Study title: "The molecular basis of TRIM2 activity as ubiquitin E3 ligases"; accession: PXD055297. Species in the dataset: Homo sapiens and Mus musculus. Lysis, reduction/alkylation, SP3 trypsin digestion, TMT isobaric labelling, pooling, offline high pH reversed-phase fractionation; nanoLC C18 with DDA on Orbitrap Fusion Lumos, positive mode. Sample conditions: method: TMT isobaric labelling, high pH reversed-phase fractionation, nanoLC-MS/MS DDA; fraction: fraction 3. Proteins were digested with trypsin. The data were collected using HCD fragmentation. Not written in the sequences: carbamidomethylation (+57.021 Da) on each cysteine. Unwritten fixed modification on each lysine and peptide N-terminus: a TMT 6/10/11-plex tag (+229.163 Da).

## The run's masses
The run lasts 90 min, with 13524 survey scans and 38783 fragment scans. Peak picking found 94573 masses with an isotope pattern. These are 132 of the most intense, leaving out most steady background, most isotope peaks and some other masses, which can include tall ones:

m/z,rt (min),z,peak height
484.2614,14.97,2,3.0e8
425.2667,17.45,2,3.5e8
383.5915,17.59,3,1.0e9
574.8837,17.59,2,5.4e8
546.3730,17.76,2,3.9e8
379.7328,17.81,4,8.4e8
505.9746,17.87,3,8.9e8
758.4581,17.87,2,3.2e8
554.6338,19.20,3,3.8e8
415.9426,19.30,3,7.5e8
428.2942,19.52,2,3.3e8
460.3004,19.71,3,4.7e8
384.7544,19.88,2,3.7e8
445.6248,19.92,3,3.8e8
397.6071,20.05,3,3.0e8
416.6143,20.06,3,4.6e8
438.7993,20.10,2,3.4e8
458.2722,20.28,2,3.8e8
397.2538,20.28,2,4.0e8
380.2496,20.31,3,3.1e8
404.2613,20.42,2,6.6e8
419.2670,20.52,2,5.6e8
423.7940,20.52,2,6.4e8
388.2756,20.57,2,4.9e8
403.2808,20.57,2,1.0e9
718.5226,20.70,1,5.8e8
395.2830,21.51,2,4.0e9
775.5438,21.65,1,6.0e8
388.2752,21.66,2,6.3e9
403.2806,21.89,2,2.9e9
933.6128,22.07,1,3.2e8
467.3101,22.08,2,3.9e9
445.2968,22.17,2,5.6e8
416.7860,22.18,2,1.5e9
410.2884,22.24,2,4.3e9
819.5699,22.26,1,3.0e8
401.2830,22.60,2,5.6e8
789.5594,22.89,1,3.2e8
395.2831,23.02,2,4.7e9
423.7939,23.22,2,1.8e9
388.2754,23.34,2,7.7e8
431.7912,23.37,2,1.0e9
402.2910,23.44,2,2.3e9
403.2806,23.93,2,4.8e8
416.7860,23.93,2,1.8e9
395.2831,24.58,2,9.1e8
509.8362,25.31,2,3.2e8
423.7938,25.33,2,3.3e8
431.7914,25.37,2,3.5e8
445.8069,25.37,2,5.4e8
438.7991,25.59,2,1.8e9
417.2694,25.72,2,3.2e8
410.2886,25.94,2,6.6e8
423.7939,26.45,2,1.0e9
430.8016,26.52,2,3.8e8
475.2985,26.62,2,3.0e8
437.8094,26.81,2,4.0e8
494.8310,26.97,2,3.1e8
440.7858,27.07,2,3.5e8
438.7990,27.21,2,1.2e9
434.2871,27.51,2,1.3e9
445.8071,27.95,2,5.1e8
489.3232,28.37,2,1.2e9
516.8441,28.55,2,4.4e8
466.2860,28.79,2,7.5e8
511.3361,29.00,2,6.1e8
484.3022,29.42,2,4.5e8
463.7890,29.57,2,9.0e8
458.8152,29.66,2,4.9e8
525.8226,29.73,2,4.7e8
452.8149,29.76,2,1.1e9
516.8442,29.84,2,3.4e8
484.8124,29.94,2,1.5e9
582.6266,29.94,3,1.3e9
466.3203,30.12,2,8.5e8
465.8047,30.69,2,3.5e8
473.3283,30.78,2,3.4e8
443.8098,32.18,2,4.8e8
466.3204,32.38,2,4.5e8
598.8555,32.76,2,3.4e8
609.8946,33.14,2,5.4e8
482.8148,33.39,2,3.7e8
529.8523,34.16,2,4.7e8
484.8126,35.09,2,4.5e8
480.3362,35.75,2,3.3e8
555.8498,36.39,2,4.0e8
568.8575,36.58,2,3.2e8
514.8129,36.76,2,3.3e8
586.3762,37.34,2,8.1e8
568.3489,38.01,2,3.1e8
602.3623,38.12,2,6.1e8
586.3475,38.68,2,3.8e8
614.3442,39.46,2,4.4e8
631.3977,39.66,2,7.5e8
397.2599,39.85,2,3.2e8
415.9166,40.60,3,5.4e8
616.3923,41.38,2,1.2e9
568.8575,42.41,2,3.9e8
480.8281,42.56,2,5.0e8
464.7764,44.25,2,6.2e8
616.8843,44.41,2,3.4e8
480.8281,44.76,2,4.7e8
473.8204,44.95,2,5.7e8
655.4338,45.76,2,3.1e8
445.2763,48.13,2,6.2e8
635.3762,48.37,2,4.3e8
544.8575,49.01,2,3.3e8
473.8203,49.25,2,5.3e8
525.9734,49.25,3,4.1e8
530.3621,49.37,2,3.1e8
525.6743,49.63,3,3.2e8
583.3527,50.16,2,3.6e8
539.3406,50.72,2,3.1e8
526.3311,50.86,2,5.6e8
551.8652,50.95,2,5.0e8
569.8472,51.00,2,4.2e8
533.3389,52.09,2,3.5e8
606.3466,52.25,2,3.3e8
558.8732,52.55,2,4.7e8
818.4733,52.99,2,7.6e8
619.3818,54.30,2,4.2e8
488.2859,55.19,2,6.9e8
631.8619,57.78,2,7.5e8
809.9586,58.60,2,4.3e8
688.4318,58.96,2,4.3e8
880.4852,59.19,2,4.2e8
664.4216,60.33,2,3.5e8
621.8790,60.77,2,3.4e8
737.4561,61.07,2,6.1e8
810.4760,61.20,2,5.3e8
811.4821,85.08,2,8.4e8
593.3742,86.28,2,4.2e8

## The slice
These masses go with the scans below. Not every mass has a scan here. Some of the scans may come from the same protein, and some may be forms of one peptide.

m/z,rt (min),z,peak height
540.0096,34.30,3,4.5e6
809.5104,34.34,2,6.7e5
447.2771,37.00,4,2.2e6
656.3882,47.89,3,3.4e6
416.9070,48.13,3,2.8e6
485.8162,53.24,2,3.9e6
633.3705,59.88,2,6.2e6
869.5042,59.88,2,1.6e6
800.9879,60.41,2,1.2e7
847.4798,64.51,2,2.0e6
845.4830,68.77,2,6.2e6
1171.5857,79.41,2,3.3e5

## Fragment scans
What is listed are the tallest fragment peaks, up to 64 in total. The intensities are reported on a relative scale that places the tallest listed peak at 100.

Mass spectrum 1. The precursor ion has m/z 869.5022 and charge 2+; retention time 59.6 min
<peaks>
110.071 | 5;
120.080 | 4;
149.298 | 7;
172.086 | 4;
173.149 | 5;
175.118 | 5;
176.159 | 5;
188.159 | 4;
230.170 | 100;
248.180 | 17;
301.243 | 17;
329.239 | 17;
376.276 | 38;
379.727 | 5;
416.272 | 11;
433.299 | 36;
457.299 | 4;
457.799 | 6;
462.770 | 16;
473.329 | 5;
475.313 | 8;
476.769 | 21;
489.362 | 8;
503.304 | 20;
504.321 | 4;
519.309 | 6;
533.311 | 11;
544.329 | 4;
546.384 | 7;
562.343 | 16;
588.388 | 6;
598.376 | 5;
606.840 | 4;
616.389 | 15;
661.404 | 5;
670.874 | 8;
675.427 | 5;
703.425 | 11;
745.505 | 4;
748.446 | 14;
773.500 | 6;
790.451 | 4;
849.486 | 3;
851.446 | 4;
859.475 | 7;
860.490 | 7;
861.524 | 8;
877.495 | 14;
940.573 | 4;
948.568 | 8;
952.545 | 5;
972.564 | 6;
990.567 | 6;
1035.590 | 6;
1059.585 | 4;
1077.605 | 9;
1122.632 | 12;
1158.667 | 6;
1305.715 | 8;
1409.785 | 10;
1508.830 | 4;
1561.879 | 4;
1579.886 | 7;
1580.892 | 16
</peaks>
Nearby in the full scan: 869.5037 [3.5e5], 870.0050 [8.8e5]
Putative IDs: {"VSSLSSSLSVEGK": "99%"}
Protein: Transcription factor Gibbin (Ahdc1, Q6PAL7)
Ions assigned:
<peaks>
110.071 | 5 [?];
120.080 | 4 [?];
149.298 | 7 [?];
172.086 | 4 [?];
173.149 | 5 [?];
175.118 | 5 [?];
176.159 | 5 [?];
188.159 | 4 [?];
230.170 | 100 [cleaved tag];
248.180 | 17 [?];
301.243 | 17 [a1];
329.239 | 17 [b1];
376.276 | 38 [y1];
379.727 | 5 [?];
416.272 | 11 [b2];
433.299 | 36 [y2];
457.299 | 4 [?];
457.799 | 6 [?];
462.770 | 16 [?];
473.329 | 5 [?];
475.313 | 8 [a3];
476.769 | 21 [?];
489.362 | 8 [?];
503.304 | 20 [b3];
504.321 | 4 [?];
519.309 | 6 [?];
533.311 | 11 [?];
544.329 | 4 [y3-H2O];
546.384 | 7 [?];
562.343 | 16 [y3];
588.388 | 6 [?];
598.376 | 5 [b4-H2O];
606.840 | 4 [?];
616.389 | 15 [b4];
661.404 | 5 [y4];
670.874 | 8 [?];
675.427 | 5 [a5];
703.425 | 11 [b5];
745.505 | 4 [?];
748.446 | 14 [y5];
773.500 | 6 [?];
790.451 | 4 [b6];
849.486 | 3 [a7];
851.446 | 4 [?];
859.475 | 7 [b7-H2O];
860.490 | 7 [p-H2O²⁺];
861.524 | 8 [y6];
877.495 | 14 [b7];
940.573 | 4 [?];
948.568 | 8 [y7];
952.545 | 5 [?];
972.564 | 6 [b8-H2O];
990.567 | 6 [b8];
1035.590 | 6 [y8];
1059.585 | 4 [b9-H2O];
1077.605 | 9 [b9];
1122.632 | 12 [y9];
1158.667 | 6 [b10-H2O];
1305.715 | 8 [b11];
1409.785 | 10 [y12];
1508.830 | 4 [?];
1561.879 | 4 [?];
1579.886 | 7 [?];
1580.892 | 16 [?]
</peaks>

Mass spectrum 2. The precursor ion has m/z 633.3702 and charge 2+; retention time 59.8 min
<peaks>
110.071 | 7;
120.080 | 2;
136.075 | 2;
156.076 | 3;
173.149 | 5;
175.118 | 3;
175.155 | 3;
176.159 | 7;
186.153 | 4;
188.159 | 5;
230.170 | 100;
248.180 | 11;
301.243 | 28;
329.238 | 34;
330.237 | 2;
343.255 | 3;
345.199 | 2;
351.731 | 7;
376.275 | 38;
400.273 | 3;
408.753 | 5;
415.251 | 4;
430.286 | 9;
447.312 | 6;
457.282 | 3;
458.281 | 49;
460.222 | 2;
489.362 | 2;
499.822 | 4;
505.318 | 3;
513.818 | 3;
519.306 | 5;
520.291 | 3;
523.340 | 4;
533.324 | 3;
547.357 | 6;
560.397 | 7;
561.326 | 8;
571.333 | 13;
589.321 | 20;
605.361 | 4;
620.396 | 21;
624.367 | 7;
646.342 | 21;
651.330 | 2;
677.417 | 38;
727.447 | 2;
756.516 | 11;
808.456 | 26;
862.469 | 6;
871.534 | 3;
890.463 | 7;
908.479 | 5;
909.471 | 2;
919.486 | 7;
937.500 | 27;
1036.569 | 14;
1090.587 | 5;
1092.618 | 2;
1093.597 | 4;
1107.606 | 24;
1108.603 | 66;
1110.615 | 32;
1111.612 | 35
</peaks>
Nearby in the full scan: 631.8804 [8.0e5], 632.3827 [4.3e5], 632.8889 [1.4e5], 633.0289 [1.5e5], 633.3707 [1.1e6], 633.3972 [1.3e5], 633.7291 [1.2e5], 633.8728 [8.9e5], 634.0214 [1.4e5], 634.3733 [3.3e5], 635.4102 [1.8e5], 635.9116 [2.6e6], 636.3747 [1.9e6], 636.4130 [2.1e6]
Putative IDs: {"VEMGPFK": "99%"}
Protein: Cullin-associated NEDD8-dissociated protein 1 (Cand1, Q6ZQ38) (or a close relative)
Ions assigned:
<peaks>
110.071 | 7 [?];
120.080 | 2 [immonium F];
136.075 | 2 [?];
156.076 | 3 [?];
173.149 | 5 [?];
175.118 | 3 [?];
175.155 | 3 [?];
176.159 | 7 [?];
186.153 | 4 [?];
188.159 | 5 [?];
230.170 | 100 [cleaved tag];
248.180 | 11 [?];
301.243 | 28 [a1];
329.238 | 34 [b1];
330.237 | 2 [?];
343.255 | 3 [?];
345.199 | 2 [?];
351.731 | 7 [?];
376.275 | 38 [y1];
400.273 | 3 [?];
408.753 | 5 [?];
415.251 | 4 [?];
430.286 | 9 [a2];
447.312 | 6 [?];
457.282 | 3 [?];
458.281 | 49 [b2];
460.222 | 2 [?];
489.362 | 2 [?];
499.822 | 4 [?];
505.318 | 3 [?];
513.818 | 3 [?];
519.306 | 5 [?];
520.291 | 3 [?];
523.340 | 4 [y2];
533.324 | 3 [?];
547.357 | 6 [?];
560.397 | 7 [?];
561.326 | 8 [a3];
571.333 | 13 [?];
589.321 | 20 [b3];
605.361 | 4 [?];
620.396 | 21 [y3];
624.367 | 7 [p-H2O²⁺];
646.342 | 21 [b4];
651.330 | 2 [?];
677.417 | 38 [y4];
727.447 | 2 [?];
756.516 | 11 [?];
808.456 | 26 [y5];
862.469 | 6 [a6];
871.534 | 3 [?];
890.463 | 7 [b6];
908.479 | 5 [?];
909.471 | 2 [?];
919.486 | 7 [y6-H2O];
937.500 | 27 [y6];
1036.569 | 14 [?];
1090.587 | 5 [?];
1092.618 | 2 [?];
1093.597 | 4 [?];
1107.606 | 24 [?];
1108.603 | 66 [?];
1110.615 | 32 [?];
1111.612 | 35 [?]
</peaks>

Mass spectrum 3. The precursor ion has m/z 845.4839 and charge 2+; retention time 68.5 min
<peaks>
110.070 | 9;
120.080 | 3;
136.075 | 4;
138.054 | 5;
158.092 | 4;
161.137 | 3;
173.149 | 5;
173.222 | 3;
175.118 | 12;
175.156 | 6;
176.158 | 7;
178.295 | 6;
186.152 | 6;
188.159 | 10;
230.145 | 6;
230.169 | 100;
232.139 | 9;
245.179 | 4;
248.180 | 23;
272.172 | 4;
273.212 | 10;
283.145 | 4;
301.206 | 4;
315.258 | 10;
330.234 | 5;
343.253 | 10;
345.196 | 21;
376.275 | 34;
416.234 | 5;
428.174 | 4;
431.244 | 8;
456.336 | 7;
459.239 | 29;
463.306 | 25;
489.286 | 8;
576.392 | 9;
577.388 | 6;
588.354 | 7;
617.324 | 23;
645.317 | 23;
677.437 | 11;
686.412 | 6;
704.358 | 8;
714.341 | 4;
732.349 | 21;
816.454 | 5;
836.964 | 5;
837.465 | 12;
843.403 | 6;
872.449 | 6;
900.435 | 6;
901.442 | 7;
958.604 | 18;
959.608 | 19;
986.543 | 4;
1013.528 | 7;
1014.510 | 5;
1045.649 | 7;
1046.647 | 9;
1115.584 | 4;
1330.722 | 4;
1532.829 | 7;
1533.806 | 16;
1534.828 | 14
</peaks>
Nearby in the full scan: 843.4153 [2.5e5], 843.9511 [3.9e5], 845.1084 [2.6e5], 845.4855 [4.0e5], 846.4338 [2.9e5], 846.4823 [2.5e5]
Putative IDs: {"DNWSPALTISK": "99%"}
Protein: Ubiquitin-conjugating enzyme E2 E1 (Ube2e1, P52482) (or a close relative)
Ions assigned:
<peaks>
110.070 | 9 [?];
120.080 | 3 [?];
136.075 | 4 [?];
138.054 | 5 [?];
158.092 | 4 [?];
161.137 | 3 [?];
173.149 | 5 [?];
173.222 | 3 [?];
175.118 | 12 [?];
175.156 | 6 [?];
176.158 | 7 [?];
178.295 | 6 [?];
186.152 | 6 [?];
188.159 | 10 [?];
230.145 | 6 [?];
230.169 | 100 [cleaved tag];
232.139 | 9 [?];
245.179 | 4 [?];
248.180 | 23 [?];
272.172 | 4 [?];
273.212 | 10 [?];
283.145 | 4 [?];
301.206 | 4 [?];
315.258 | 10 [?];
330.234 | 5 [?];
343.253 | 10 [?];
345.196 | 21 [b1];
376.275 | 34 [y1];
416.234 | 5 [?];
428.174 | 4 [?];
431.244 | 8 [a2];
456.336 | 7 [?];
459.239 | 29 [b2];
463.306 | 25 [y2];
489.286 | 8 [?];
576.392 | 9 [y3];
577.388 | 6 [?];
588.354 | 7 [?];
617.324 | 23 [a3];
645.317 | 23 [b3];
677.437 | 11 [y4];
686.412 | 6 [?];
704.358 | 8 [a4];
714.341 | 4 [b4-H2O];
732.349 | 21 [b4];
816.454 | 5 [?];
836.964 | 5 [p-NH3²⁺];
837.465 | 12 [?];
843.403 | 6 [?];
872.449 | 6 [a6];
900.435 | 6 [b6];
901.442 | 7 [b6 13C];
958.604 | 18 [y7];
959.608 | 19 [y7 13C];
986.543 | 4 [?];
1013.528 | 7 [b7];
1014.510 | 5 [?];
1045.649 | 7 [y8];
1046.647 | 9 [y8 13C];
1115.584 | 4 [?];
1330.722 | 4 [?];
1532.829 | 7 [?];
1533.806 | 16 [?];
1534.828 | 14 [?]
</peaks>

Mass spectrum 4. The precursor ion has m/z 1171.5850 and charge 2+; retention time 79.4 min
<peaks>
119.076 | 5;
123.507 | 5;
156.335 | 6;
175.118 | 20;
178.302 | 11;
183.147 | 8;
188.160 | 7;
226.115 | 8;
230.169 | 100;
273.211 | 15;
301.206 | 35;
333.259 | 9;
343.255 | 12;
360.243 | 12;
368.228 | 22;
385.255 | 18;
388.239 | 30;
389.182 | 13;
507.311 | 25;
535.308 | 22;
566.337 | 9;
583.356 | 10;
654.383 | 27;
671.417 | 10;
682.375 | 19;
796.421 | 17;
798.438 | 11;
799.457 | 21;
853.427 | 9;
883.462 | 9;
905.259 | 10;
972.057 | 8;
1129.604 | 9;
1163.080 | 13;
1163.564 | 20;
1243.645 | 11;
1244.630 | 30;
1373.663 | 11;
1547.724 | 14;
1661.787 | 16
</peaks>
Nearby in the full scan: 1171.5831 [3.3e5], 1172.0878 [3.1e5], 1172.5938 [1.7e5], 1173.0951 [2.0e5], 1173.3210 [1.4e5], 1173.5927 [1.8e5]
Putative IDs: {"ASFFNSSEGGPFSGSAPTPLR": "99%"}
Protein: Transcription factor Gibbin (Ahdc1, Q6PAL7)
Ions assigned:
<peaks>
119.076 | 5 [?];
123.507 | 5 [?];
156.335 | 6 [?];
175.118 | 20 [y1];
178.302 | 11 [?];
183.147 | 8 [?];
188.160 | 7 [?];
226.115 | 8 [?];
230.169 | 100 [cleaved tag];
273.211 | 15 [a1];
301.206 | 35 [b1];
333.259 | 9 [?];
343.255 | 12 [?];
360.243 | 12 [a2];
368.228 | 22 [y3-NH3];
385.255 | 18 [y3];
388.239 | 30 [b2];
389.182 | 13 [int. GPFS];
507.311 | 25 [a3];
535.308 | 22 [b3];
566.337 | 9 [y5-NH3];
583.356 | 10 [y5];
654.383 | 27 [y6];
671.417 | 10 [?];
682.375 | 19 [b4];
796.421 | 17 [b5];
798.438 | 11 [y8];
799.457 | 21 [?];
853.427 | 9 [?];
883.462 | 9 [b6];
905.259 | 10 [?];
972.057 | 8 [?];
1129.604 | 9 [y11];
1163.080 | 13 [p-NH3²⁺];
1163.564 | 20 [?];
1243.645 | 11 [y13];
1244.630 | 30 [?];
1373.663 | 11 [?];
1547.724 | 14 [?];
1661.787 | 16 [?]
</peaks>

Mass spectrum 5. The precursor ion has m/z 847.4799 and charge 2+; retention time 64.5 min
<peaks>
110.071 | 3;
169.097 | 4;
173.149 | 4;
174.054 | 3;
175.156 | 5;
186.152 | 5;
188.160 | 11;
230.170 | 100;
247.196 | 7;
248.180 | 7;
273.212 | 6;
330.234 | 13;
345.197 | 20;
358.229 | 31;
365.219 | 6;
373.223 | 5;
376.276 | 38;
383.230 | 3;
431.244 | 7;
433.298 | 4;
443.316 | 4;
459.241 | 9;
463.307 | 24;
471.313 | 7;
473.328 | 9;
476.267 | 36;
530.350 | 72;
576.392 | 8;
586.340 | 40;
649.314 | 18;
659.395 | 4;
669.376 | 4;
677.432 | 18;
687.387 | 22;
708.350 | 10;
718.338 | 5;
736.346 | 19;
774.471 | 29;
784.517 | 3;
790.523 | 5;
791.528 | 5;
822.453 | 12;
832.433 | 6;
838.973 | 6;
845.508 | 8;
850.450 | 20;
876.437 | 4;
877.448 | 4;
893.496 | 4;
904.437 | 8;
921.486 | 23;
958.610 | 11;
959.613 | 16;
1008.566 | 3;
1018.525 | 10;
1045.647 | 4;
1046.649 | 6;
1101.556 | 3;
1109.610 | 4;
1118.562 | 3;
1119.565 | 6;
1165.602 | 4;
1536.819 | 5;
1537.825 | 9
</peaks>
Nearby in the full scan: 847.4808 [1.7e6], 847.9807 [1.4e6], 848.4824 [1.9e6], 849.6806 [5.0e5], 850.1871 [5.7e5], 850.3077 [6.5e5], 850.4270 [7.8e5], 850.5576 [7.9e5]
Against scan 3, this peptide measures about 3.99 Da heavier. Recurring here: scan 3's b1, b2, y1, y2, y3, y7 and y8. Moved by the same mass: scan 3's b3 to 649.314, b4 to 736.346, b6 to 904.437.
Putative IDs: {"DNW[Trp->Kynurenin]SPALTISK": "90%"}
Protein: Ubiquitin-conjugating enzyme E2 E1 (Ube2e1, P52482) (or a close relative)
Ions assigned:
<peaks>
110.071 | 3 [?];
169.097 | 4 [?];
173.149 | 4 [?];
174.054 | 3 [?];
175.156 | 5 [?];
186.152 | 5 [?];
188.160 | 11 [?];
230.170 | 100 [cleaved tag];
247.196 | 7 [?];
248.180 | 7 [?];
273.212 | 6 [?];
330.234 | 13 [?];
345.197 | 20 [b1];
358.229 | 31 [?];
365.219 | 6 [?];
373.223 | 5 [?];
376.276 | 38 [y1];
383.230 | 3 [int. PALT];
431.244 | 7 [a2];
433.298 | 4 [?];
443.316 | 4 [?];
459.241 | 9 [b2];
463.307 | 24 [y2];
471.313 | 7 [?];
473.328 | 9 [?];
476.267 | 36 [?];
530.350 | 72 [?];
576.392 | 8 [y3];
586.340 | 40 [?];
649.314 | 18 [b3];
659.395 | 4 [?];
669.376 | 4 [?];
677.432 | 18 [?];
687.387 | 22 [?];
708.350 | 10 [a4];
718.338 | 5 [b4-H2O];
736.346 | 19 [b4];
774.471 | 29 [?];
784.517 | 3 [?];
790.523 | 5 [y5];
791.528 | 5 [y5 13C];
822.453 | 12 [?];
832.433 | 6 [?];
838.973 | 6 [p-NH3²⁺];
845.508 | 8 [?];
850.450 | 20 [?];
876.437 | 4 [a6];
877.448 | 4 [a6 13C];
893.496 | 4 [?];
904.437 | 8 [b6];
921.486 | 23 [?];
958.610 | 11 [y7];
959.613 | 16 [?];
1008.566 | 3 [?];
1018.525 | 10 [?];
1045.647 | 4 [y8];
1046.649 | 6 [?];
1101.556 | 3 [?];
1109.610 | 4 [?];
1118.562 | 3 [b8];
1119.565 | 6 [?];
1165.602 | 4 [?];
1536.819 | 5 [?];
1537.825 | 9 [?]
</peaks>

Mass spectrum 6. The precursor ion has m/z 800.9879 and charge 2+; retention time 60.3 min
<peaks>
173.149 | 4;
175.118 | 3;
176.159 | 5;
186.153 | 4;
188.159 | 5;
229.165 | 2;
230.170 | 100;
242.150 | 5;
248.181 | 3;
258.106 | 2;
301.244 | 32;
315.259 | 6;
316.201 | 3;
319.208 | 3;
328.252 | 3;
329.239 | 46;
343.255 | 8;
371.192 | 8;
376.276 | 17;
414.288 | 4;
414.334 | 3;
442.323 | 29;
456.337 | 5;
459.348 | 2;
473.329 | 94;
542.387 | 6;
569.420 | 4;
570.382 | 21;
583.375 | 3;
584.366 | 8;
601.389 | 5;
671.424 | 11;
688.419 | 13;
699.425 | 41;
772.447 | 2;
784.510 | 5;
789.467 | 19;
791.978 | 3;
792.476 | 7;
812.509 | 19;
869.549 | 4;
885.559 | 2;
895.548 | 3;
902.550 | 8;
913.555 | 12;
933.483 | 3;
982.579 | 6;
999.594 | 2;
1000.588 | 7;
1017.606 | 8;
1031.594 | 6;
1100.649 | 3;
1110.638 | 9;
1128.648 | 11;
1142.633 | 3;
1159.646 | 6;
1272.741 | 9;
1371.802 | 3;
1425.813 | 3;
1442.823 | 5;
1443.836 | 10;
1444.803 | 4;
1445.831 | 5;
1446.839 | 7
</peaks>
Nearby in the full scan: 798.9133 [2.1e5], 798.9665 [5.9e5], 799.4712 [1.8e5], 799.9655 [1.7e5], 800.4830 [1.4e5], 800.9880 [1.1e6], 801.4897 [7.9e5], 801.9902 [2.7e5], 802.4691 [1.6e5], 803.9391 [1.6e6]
Putative IDs: {"VLQEITSQPK": "99%"}
Protein: Cullin-associated NEDD8-dissociated protein 1 (Cand1, Q6ZQ38)
Ions assigned:
<peaks>
173.149 | 4 [?];
175.118 | 3 [?];
176.159 | 5 [?];
186.153 | 4 [?];
188.159 | 5 [?];
229.165 | 2 [?];
230.170 | 100 [cleaved tag];
242.150 | 5 [int. LQ];
248.181 | 3 [?];
258.106 | 2 [int. QE];
301.244 | 32 [a1];
315.259 | 6 [?];
316.201 | 3 [?];
319.208 | 3 [?];
328.252 | 3 [?];
329.239 | 46 [b1];
343.255 | 8 [?];
371.192 | 8 [int. LQE];
376.276 | 17 [y1];
414.288 | 4 [?];
414.334 | 3 [?];
442.323 | 29 [b2];
456.337 | 5 [?];
459.348 | 2 [?];
473.329 | 94 [y2];
542.387 | 6 [a3];
569.420 | 4 [?];
570.382 | 21 [b3];
583.375 | 3 [y3-H2O];
584.366 | 8 [y3-NH3];
601.389 | 5 [y3];
671.424 | 11 [a4];
688.419 | 13 [y4];
699.425 | 41 [b4];
772.447 | 2 [y5-NH3];
784.510 | 5 [a5];
789.467 | 19 [y5];
791.978 | 3 [p-H2O²⁺];
792.476 | 7 [p-NH3²⁺];
812.509 | 19 [b5];
869.549 | 4 [?];
885.559 | 2 [a6];
895.548 | 3 [b6-H2O];
902.550 | 8 [y6];
913.555 | 12 [b6];
933.483 | 3 [?];
982.579 | 6 [b7-H2O];
999.594 | 2 [?];
1000.588 | 7 [b7];
1017.606 | 8 [?];
1031.594 | 6 [y7];
1100.649 | 3 [a8];
1110.638 | 9 [b8-H2O];
1128.648 | 11 [b8];
1142.633 | 3 [y8-NH3];
1159.646 | 6 [y8];
1272.741 | 9 [y9];
1371.802 | 3 [?];
1425.813 | 3 [?];
1442.823 | 5 [?];
1443.836 | 10 [?];
1444.803 | 4 [?];
1445.831 | 5 [?];
1446.839 | 7 [?]
</peaks>

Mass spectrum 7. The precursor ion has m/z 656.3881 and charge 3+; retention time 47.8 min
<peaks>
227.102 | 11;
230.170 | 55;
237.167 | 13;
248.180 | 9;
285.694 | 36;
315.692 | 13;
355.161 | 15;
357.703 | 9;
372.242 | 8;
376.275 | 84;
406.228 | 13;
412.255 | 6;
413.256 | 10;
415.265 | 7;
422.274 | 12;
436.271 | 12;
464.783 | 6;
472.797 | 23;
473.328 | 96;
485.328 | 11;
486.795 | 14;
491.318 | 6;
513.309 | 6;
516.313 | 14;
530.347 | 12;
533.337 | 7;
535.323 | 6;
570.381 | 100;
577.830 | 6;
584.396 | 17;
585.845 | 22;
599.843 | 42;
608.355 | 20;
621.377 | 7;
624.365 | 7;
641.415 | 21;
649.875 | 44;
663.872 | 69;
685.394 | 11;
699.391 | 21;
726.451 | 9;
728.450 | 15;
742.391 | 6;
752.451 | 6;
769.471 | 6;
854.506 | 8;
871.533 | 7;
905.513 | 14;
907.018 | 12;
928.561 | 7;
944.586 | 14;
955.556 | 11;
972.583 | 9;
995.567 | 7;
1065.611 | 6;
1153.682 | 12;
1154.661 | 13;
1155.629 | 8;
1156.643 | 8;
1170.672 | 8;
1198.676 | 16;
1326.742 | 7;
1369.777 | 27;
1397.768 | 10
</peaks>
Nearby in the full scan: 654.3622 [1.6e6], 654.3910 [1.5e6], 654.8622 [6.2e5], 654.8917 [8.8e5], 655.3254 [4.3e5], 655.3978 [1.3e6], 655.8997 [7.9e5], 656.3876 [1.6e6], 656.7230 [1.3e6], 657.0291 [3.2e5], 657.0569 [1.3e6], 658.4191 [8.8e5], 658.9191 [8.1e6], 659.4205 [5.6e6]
Putative IDs: {"FRPLQTPEQAPPK": "99%"}
Protein: Ribosomal RNA-processing protein 8 (Rrp8, Q9DB85)
Ions assigned:
<peaks>
227.102 | 11 [int. PE];
230.170 | 55 [cleaved tag];
237.167 | 13 [y2²⁺];
248.180 | 9 [?];
285.694 | 36 [y3²⁺];
315.692 | 13 [?];
355.161 | 15 [int. PEQ];
357.703 | 9 [?];
372.242 | 8 [b4²⁺];
376.275 | 84 [y1];
406.228 | 13 [?];
412.255 | 6 [?];
413.256 | 10 [?];
415.265 | 7 [?];
422.274 | 12 [?];
436.271 | 12 [b5²⁺];
464.783 | 6 [?];
472.797 | 23 [?];
473.328 | 96 [y2];
485.328 | 11 [?];
486.795 | 14 [b6²⁺];
491.318 | 6 [?];
513.309 | 6 [?];
516.313 | 14 [b2-NH3];
530.347 | 12 [?];
533.337 | 7 [b2];
535.323 | 6 [b7²⁺];
570.381 | 100 [y3];
577.830 | 6 [?];
584.396 | 17 [?];
585.845 | 22 [?];
599.843 | 42 [b8²⁺];
608.355 | 20 [?];
621.377 | 7 [?];
624.365 | 7 [?];
641.415 | 21 [y4];
649.875 | 44 [?];
663.872 | 69 [b9²⁺];
685.394 | 11 [?];
699.391 | 21 [b10²⁺];
726.451 | 9 [b4-NH3];
728.450 | 15 [?];
742.391 | 6 [?];
752.451 | 6 [y5-NH3];
769.471 | 6 [y5];
854.506 | 8 [b5-NH3];
871.533 | 7 [b5];
905.513 | 14 [?];
907.018 | 12 [?];
928.561 | 7 [?];
944.586 | 14 [a6];
955.556 | 11 [b6-NH3];
972.583 | 9 [b6];
995.567 | 7 [y7];
1065.611 | 6 [?];
1153.682 | 12 [?];
1154.661 | 13 [?];
1155.629 | 8 [?];
1156.643 | 8 [?];
1170.672 | 8 [?];
1198.676 | 16 [b8];
1326.742 | 7 [b9];
1369.777 | 27 [a10];
1397.768 | 10 [b10]
</peaks>

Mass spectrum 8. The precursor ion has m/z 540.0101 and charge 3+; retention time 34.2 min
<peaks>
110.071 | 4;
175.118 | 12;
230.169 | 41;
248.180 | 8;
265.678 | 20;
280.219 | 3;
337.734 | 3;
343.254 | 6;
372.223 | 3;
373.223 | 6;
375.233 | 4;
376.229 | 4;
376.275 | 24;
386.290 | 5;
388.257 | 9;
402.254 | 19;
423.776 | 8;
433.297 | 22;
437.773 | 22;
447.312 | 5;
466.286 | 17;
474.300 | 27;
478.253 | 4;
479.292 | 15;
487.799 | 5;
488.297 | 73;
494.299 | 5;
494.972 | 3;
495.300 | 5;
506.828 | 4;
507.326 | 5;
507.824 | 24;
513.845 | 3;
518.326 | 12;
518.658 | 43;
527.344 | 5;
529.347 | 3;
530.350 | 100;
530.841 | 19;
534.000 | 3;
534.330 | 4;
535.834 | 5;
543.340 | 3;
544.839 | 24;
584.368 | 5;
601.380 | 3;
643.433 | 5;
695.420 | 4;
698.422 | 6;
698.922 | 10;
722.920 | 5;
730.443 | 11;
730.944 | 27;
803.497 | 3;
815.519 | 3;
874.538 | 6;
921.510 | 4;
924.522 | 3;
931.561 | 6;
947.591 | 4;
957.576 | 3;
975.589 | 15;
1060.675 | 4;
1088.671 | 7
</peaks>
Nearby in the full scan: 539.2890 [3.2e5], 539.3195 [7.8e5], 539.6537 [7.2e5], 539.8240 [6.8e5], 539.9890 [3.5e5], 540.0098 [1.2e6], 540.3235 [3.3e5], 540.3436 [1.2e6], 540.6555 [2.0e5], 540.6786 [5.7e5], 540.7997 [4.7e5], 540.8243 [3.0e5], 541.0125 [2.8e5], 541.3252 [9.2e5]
Putative IDs: {"KSEATIPGK": "99%"}
Protein: Leydig cell tumor 10 kDa protein homolog (D8Ertd738e, Q8R1F0)
Ions assigned:
<peaks>
110.071 | 4 [?];
175.118 | 12 [?];
230.169 | 41 [cleaved tag];
248.180 | 8 [?];
265.678 | 20 [y3²⁺];
280.219 | 3 [?];
337.734 | 3 [b2²⁺];
343.254 | 6 [?];
372.223 | 3 [?];
373.223 | 6 [?];
375.233 | 4 [?];
376.229 | 4 [?];
376.275 | 24 [y1];
386.290 | 5 [?];
388.257 | 9 [?];
402.254 | 19 [b3²⁺];
423.776 | 8 [?];
433.297 | 22 [y2];
437.773 | 22 [b4²⁺];
447.312 | 5 [?];
466.286 | 17 [?];
474.300 | 27 [?];
478.253 | 4 [?];
479.292 | 15 [b5-H2O²⁺];
487.799 | 5 [?];
488.297 | 73 [b5²⁺];
494.299 | 5 [?];
494.972 | 3 [?];
495.300 | 5 [?];
506.828 | 4 [?];
507.326 | 5 [?];
507.824 | 24 [?];
513.845 | 3 [?];
518.326 | 12 [?];
518.658 | 43 [?];
527.344 | 5 [?];
529.347 | 3 [?];
530.350 | 100 [y3];
530.841 | 19 [?];
534.000 | 3 [?];
534.330 | 4 [p-NH3³⁺];
535.834 | 5 [b6-H2O²⁺];
543.340 | 3 [?];
544.839 | 24 [b6²⁺];
584.368 | 5 [?];
601.380 | 3 [?];
643.433 | 5 [y4];
695.420 | 4 [?];
698.422 | 6 [?];
698.922 | 10 [?];
722.920 | 5 [?];
730.443 | 11 [?];
730.944 | 27 [?];
803.497 | 3 [b3];
815.519 | 3 [y6];
874.538 | 6 [b4];
921.510 | 4 [?];
924.522 | 3 [?];
931.561 | 6 [?];
947.591 | 4 [a5];
957.576 | 3 [b5-H2O];
975.589 | 15 [b5];
1060.675 | 4 [a6];
1088.671 | 7 [b6]
</peaks>

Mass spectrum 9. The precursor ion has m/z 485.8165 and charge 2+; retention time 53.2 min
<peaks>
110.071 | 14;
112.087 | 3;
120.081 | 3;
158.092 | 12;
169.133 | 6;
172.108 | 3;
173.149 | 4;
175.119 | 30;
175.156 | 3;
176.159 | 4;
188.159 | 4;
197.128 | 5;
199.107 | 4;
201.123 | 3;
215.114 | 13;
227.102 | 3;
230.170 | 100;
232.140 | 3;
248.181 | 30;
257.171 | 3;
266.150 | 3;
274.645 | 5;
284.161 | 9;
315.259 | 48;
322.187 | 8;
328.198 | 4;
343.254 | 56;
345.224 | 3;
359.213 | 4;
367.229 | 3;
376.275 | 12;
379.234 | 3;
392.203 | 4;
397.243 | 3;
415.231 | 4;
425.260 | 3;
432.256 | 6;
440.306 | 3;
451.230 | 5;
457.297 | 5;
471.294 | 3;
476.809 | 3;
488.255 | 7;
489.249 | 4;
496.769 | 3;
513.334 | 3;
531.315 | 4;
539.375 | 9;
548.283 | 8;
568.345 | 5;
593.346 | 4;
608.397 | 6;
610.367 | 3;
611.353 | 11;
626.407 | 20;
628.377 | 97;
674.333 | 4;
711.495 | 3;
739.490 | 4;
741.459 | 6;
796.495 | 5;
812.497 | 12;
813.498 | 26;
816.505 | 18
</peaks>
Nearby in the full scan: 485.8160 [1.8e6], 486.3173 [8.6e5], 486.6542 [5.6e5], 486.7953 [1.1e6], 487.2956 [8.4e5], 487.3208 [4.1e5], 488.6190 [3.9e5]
Putative IDs: {"IPVSLGR": "99%"}
Protein: Transcription factor Gibbin (Ahdc1, Q6PAL7)
Ions assigned:
<peaks>
110.071 | 14 [?];
112.087 | 3 [immonium R-NH3];
120.081 | 3 [?];
158.092 | 12 [y1-NH3];
169.133 | 6 [int. PV-CO];
172.108 | 3 [?];
173.149 | 4 [?];
175.119 | 30 [y1];
175.156 | 3 [?];
176.159 | 4 [?];
188.159 | 4 [?];
197.128 | 5 [int. PV];
199.107 | 4 [?];
201.123 | 3 [int. SL];
215.114 | 13 [y2-NH3];
227.102 | 3 [?];
230.170 | 100 [cleaved tag];
232.140 | 3 [y2];
248.181 | 30 [?];
257.171 | 3 [?];
266.150 | 3 [int. PVS-H2O];
274.645 | 5 [?];
284.161 | 9 [int. PVS];
315.259 | 48 [a1];
322.187 | 8 [?];
328.198 | 4 [y3-NH3];
343.254 | 56 [b1];
345.224 | 3 [y3];
359.213 | 4 [?];
367.229 | 3 [?];
376.275 | 12 [?];
379.234 | 3 [?];
392.203 | 4 [?];
397.243 | 3 [int. PVSL];
415.231 | 4 [y4-NH3];
425.260 | 3 [?];
432.256 | 6 [y4];
440.306 | 3 [b2];
451.230 | 5 [?];
457.297 | 5 [?];
471.294 | 3 [?];
476.809 | 3 [p-H2O²⁺];
488.255 | 7 [?];
489.249 | 4 [?];
496.769 | 3 [?];
513.334 | 3 [?];
531.315 | 4 [?];
539.375 | 9 [b3];
548.283 | 8 [?];
568.345 | 5 [?];
593.346 | 4 [?];
608.397 | 6 [b4-H2O];
610.367 | 3 [y6-H2O];
611.353 | 11 [y6-NH3];
626.407 | 20 [b4];
628.377 | 97 [y6];
674.333 | 4 [?];
711.495 | 3 [a5];
739.490 | 4 [b5];
741.459 | 6 [?];
796.495 | 5 [?];
812.497 | 12 [?];
813.498 | 26 [?];
816.505 | 18 [?]
</peaks>

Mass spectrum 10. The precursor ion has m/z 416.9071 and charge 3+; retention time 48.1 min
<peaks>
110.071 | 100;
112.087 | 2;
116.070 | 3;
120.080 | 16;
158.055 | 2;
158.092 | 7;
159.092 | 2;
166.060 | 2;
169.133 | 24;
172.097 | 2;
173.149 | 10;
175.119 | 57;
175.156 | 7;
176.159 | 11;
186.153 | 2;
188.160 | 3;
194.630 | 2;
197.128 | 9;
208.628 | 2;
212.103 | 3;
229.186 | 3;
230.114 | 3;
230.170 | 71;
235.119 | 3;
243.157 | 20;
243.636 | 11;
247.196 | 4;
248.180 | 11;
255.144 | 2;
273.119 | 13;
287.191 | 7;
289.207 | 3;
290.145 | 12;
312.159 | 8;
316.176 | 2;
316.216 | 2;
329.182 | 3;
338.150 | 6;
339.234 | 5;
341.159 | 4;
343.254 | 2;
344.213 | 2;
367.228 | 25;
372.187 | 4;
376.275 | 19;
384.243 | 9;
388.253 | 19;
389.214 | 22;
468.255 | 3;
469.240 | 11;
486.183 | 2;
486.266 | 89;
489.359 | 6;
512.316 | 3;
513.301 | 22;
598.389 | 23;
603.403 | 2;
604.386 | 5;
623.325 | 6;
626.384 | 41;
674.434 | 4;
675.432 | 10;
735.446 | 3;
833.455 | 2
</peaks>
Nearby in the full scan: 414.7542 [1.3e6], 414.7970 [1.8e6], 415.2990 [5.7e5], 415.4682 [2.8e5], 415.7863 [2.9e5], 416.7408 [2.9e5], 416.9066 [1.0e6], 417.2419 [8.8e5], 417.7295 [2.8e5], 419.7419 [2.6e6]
Putative IDs: {"WPLHPVDR": "99%"}
Protein: Ribosomal RNA-processing protein 8 (Rrp8, Q9DB85)
Ions assigned:
<peaks>
110.071 | 100 [immonium H];
112.087 | 2 [immonium R-NH3];
116.070 | 3 [?];
120.080 | 16 [?];
158.055 | 2 [?];
158.092 | 7 [y1-NH3];
159.092 | 2 [immonium W];
166.060 | 2 [?];
169.133 | 24 [int. PV-CO];
172.097 | 2 [?];
173.149 | 10 [?];
175.119 | 57 [y1];
175.156 | 7 [?];
176.159 | 11 [?];
186.153 | 2 [?];
188.160 | 3 [?];
194.630 | 2 [?];
197.128 | 9 [int. PV];
208.628 | 2 [?];
212.103 | 3 [?];
229.186 | 3 [?];
230.114 | 3 [?];
230.170 | 71 [cleaved tag];
235.119 | 3 [int. HP];
243.157 | 20 [?];
243.636 | 11 [y4²⁺];
247.196 | 4 [?];
248.180 | 11 [?];
255.144 | 2 [?];
273.119 | 13 [y2-NH3];
287.191 | 7 [?];
289.207 | 3 [?];
290.145 | 12 [y2];
312.159 | 8 [?];
316.176 | 2 [?];
316.216 | 2 [?];
329.182 | 3 [?];
338.150 | 6 [?];
339.234 | 5 [?];
341.159 | 4 [?];
343.254 | 2 [?];
344.213 | 2 [?];
367.228 | 25 [?];
372.187 | 4 [y3-NH3];
376.275 | 19 [?];
384.243 | 9 [?];
388.253 | 19 [a1];
389.214 | 22 [y3];
468.255 | 3 [y4-H2O];
469.240 | 11 [y4-NH3];
486.183 | 2 [?];
486.266 | 89 [y4];
489.359 | 6 [?];
512.316 | 3 [?];
513.301 | 22 [b2];
598.389 | 23 [a3];
603.403 | 2 [?];
604.386 | 5 [?];
623.325 | 6 [y5];
626.384 | 41 [b3];
674.434 | 4 [?];
675.432 | 10 [?];
735.446 | 3 [?];
833.455 | 2 [y7]
</peaks>

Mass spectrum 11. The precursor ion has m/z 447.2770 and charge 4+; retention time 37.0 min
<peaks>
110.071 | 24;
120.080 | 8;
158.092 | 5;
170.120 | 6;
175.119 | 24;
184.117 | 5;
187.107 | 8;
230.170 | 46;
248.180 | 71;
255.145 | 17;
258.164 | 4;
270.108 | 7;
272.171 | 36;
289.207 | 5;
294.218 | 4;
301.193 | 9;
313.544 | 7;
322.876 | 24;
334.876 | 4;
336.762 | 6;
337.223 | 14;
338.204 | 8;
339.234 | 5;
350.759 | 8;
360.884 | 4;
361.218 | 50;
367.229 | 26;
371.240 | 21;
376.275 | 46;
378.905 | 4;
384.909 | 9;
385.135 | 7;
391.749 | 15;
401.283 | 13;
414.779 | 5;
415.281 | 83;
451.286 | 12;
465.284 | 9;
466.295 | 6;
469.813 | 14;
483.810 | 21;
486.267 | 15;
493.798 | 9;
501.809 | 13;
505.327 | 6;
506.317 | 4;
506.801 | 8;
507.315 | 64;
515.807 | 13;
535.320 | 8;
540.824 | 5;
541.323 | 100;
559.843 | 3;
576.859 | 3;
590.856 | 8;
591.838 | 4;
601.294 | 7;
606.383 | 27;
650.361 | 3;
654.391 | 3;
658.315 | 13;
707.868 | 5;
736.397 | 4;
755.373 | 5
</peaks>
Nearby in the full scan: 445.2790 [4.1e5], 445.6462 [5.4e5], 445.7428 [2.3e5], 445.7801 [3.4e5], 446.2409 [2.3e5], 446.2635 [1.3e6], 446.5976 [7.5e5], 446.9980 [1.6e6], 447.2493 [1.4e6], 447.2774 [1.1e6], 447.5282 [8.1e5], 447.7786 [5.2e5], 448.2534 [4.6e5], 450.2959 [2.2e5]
Putative IDs: {"KIEHDVVMK": "99%"}
Protein: Leydig cell tumor 10 kDa protein homolog (D8Ertd738e, Q8R1F0) (or a close relative)
Ions assigned:
<peaks>
110.071 | 24 [immonium H];
120.080 | 8 [?];
158.092 | 5 [?];
170.120 | 6 [?];
175.119 | 24 [?];
184.117 | 5 [?];
187.107 | 8 [?];
230.170 | 46 [cleaved tag];
248.180 | 71 [?];
255.145 | 17 [?];
258.164 | 4 [?];
270.108 | 7 [?];
272.171 | 36 [?];
289.207 | 5 [?];
294.218 | 4 [b1²⁺];
301.193 | 9 [?];
313.544 | 7 [?];
322.876 | 24 [b4³⁺];
334.876 | 4 [?];
336.762 | 6 [?];
337.223 | 14 [?];
338.204 | 8 [?];
339.234 | 5 [?];
350.759 | 8 [b2²⁺];
360.884 | 4 [?];
361.218 | 50 [b5³⁺];
367.229 | 26 [?];
371.240 | 21 [?];
376.275 | 46 [y1];
378.905 | 4 [?];
384.909 | 9 [?];
385.135 | 7 [?];
391.749 | 15 [?];
401.283 | 13 [?];
414.779 | 5 [?];
415.281 | 83 [b3²⁺];
451.286 | 12 [?];
465.284 | 9 [?];
466.295 | 6 [?];
469.813 | 14 [?];
483.810 | 21 [b4²⁺];
486.267 | 15 [?];
493.798 | 9 [?];
501.809 | 13 [?];
505.327 | 6 [?];
506.317 | 4 [?];
506.801 | 8 [?];
507.315 | 64 [y2];
515.807 | 13 [?];
535.320 | 8 [?];
540.824 | 5 [?];
541.323 | 100 [b5²⁺];
559.843 | 3 [?];
576.859 | 3 [?];
590.856 | 8 [b6²⁺];
591.838 | 4 [?];
601.294 | 7 [?];
606.383 | 27 [y3];
650.361 | 3 [?];
654.391 | 3 [?];
658.315 | 13 [?];
707.868 | 5 [?];
736.397 | 4 [?];
755.373 | 5 [?]
</peaks>

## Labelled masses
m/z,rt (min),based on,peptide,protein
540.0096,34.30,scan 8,KSEATIPGK,D8Ertd738e
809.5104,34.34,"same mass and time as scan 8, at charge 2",KSEATIPGK,D8Ertd738e
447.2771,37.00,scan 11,KIEHDVVMK,D8Ertd738e (or a close relative)
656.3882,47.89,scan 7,FRPLQTPEQAPPK,Rrp8
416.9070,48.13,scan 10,WPLHPVDR,Rrp8
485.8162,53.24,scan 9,IPVSLGR,Ahdc1
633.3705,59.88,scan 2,VEMGPFK,Cand1 (or a close relative)
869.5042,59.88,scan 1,VSSLSSSLSVEGK,Ahdc1
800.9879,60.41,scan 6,VLQEITSQPK,Cand1
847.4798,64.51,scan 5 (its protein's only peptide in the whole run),DNW[Trp->Kynurenin]SPALTISK,Ube2e1 (or a close relative) (rests on one peptide)
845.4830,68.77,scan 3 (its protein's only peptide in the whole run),DNWSPALTISK,Ube2e1 (or a close relative) (rests on one peptide)
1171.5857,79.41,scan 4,ASFFNSSEGGPFSGSAPTPLR,Ahdc1

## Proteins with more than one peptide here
- Scans 1, 4 and 9: 3 peptides of Transcription factor Gibbin (Ahdc1, Q6PAL7). These scans cover residues 478-484, 492-504 and 1031-1051 of its 1594 residues.
- Scans 2 and 6: 2 peptides of Cullin-associated NEDD8-dissociated protein 1 (Cand1, Q6ZQ38). These scans cover residues 895-904 and 1066-1072 of its 1230 residues. 1 of the peptides could also come from a close relative.
- Scans 7 and 10: 2 peptides of Ribosomal RNA-processing protein 8 (Rrp8, Q9DB85). These scans cover residues 203-215 and 292-299 of its 457 residues.
- Scans 8 and 11: 2 peptides of Leydig cell tumor 10 kDa protein homolog (D8Ertd738e, Q8R1F0). These scans cover residues 57-65 and 83-91 of its 94 residues. 1 of the peptides could also come from a close relative.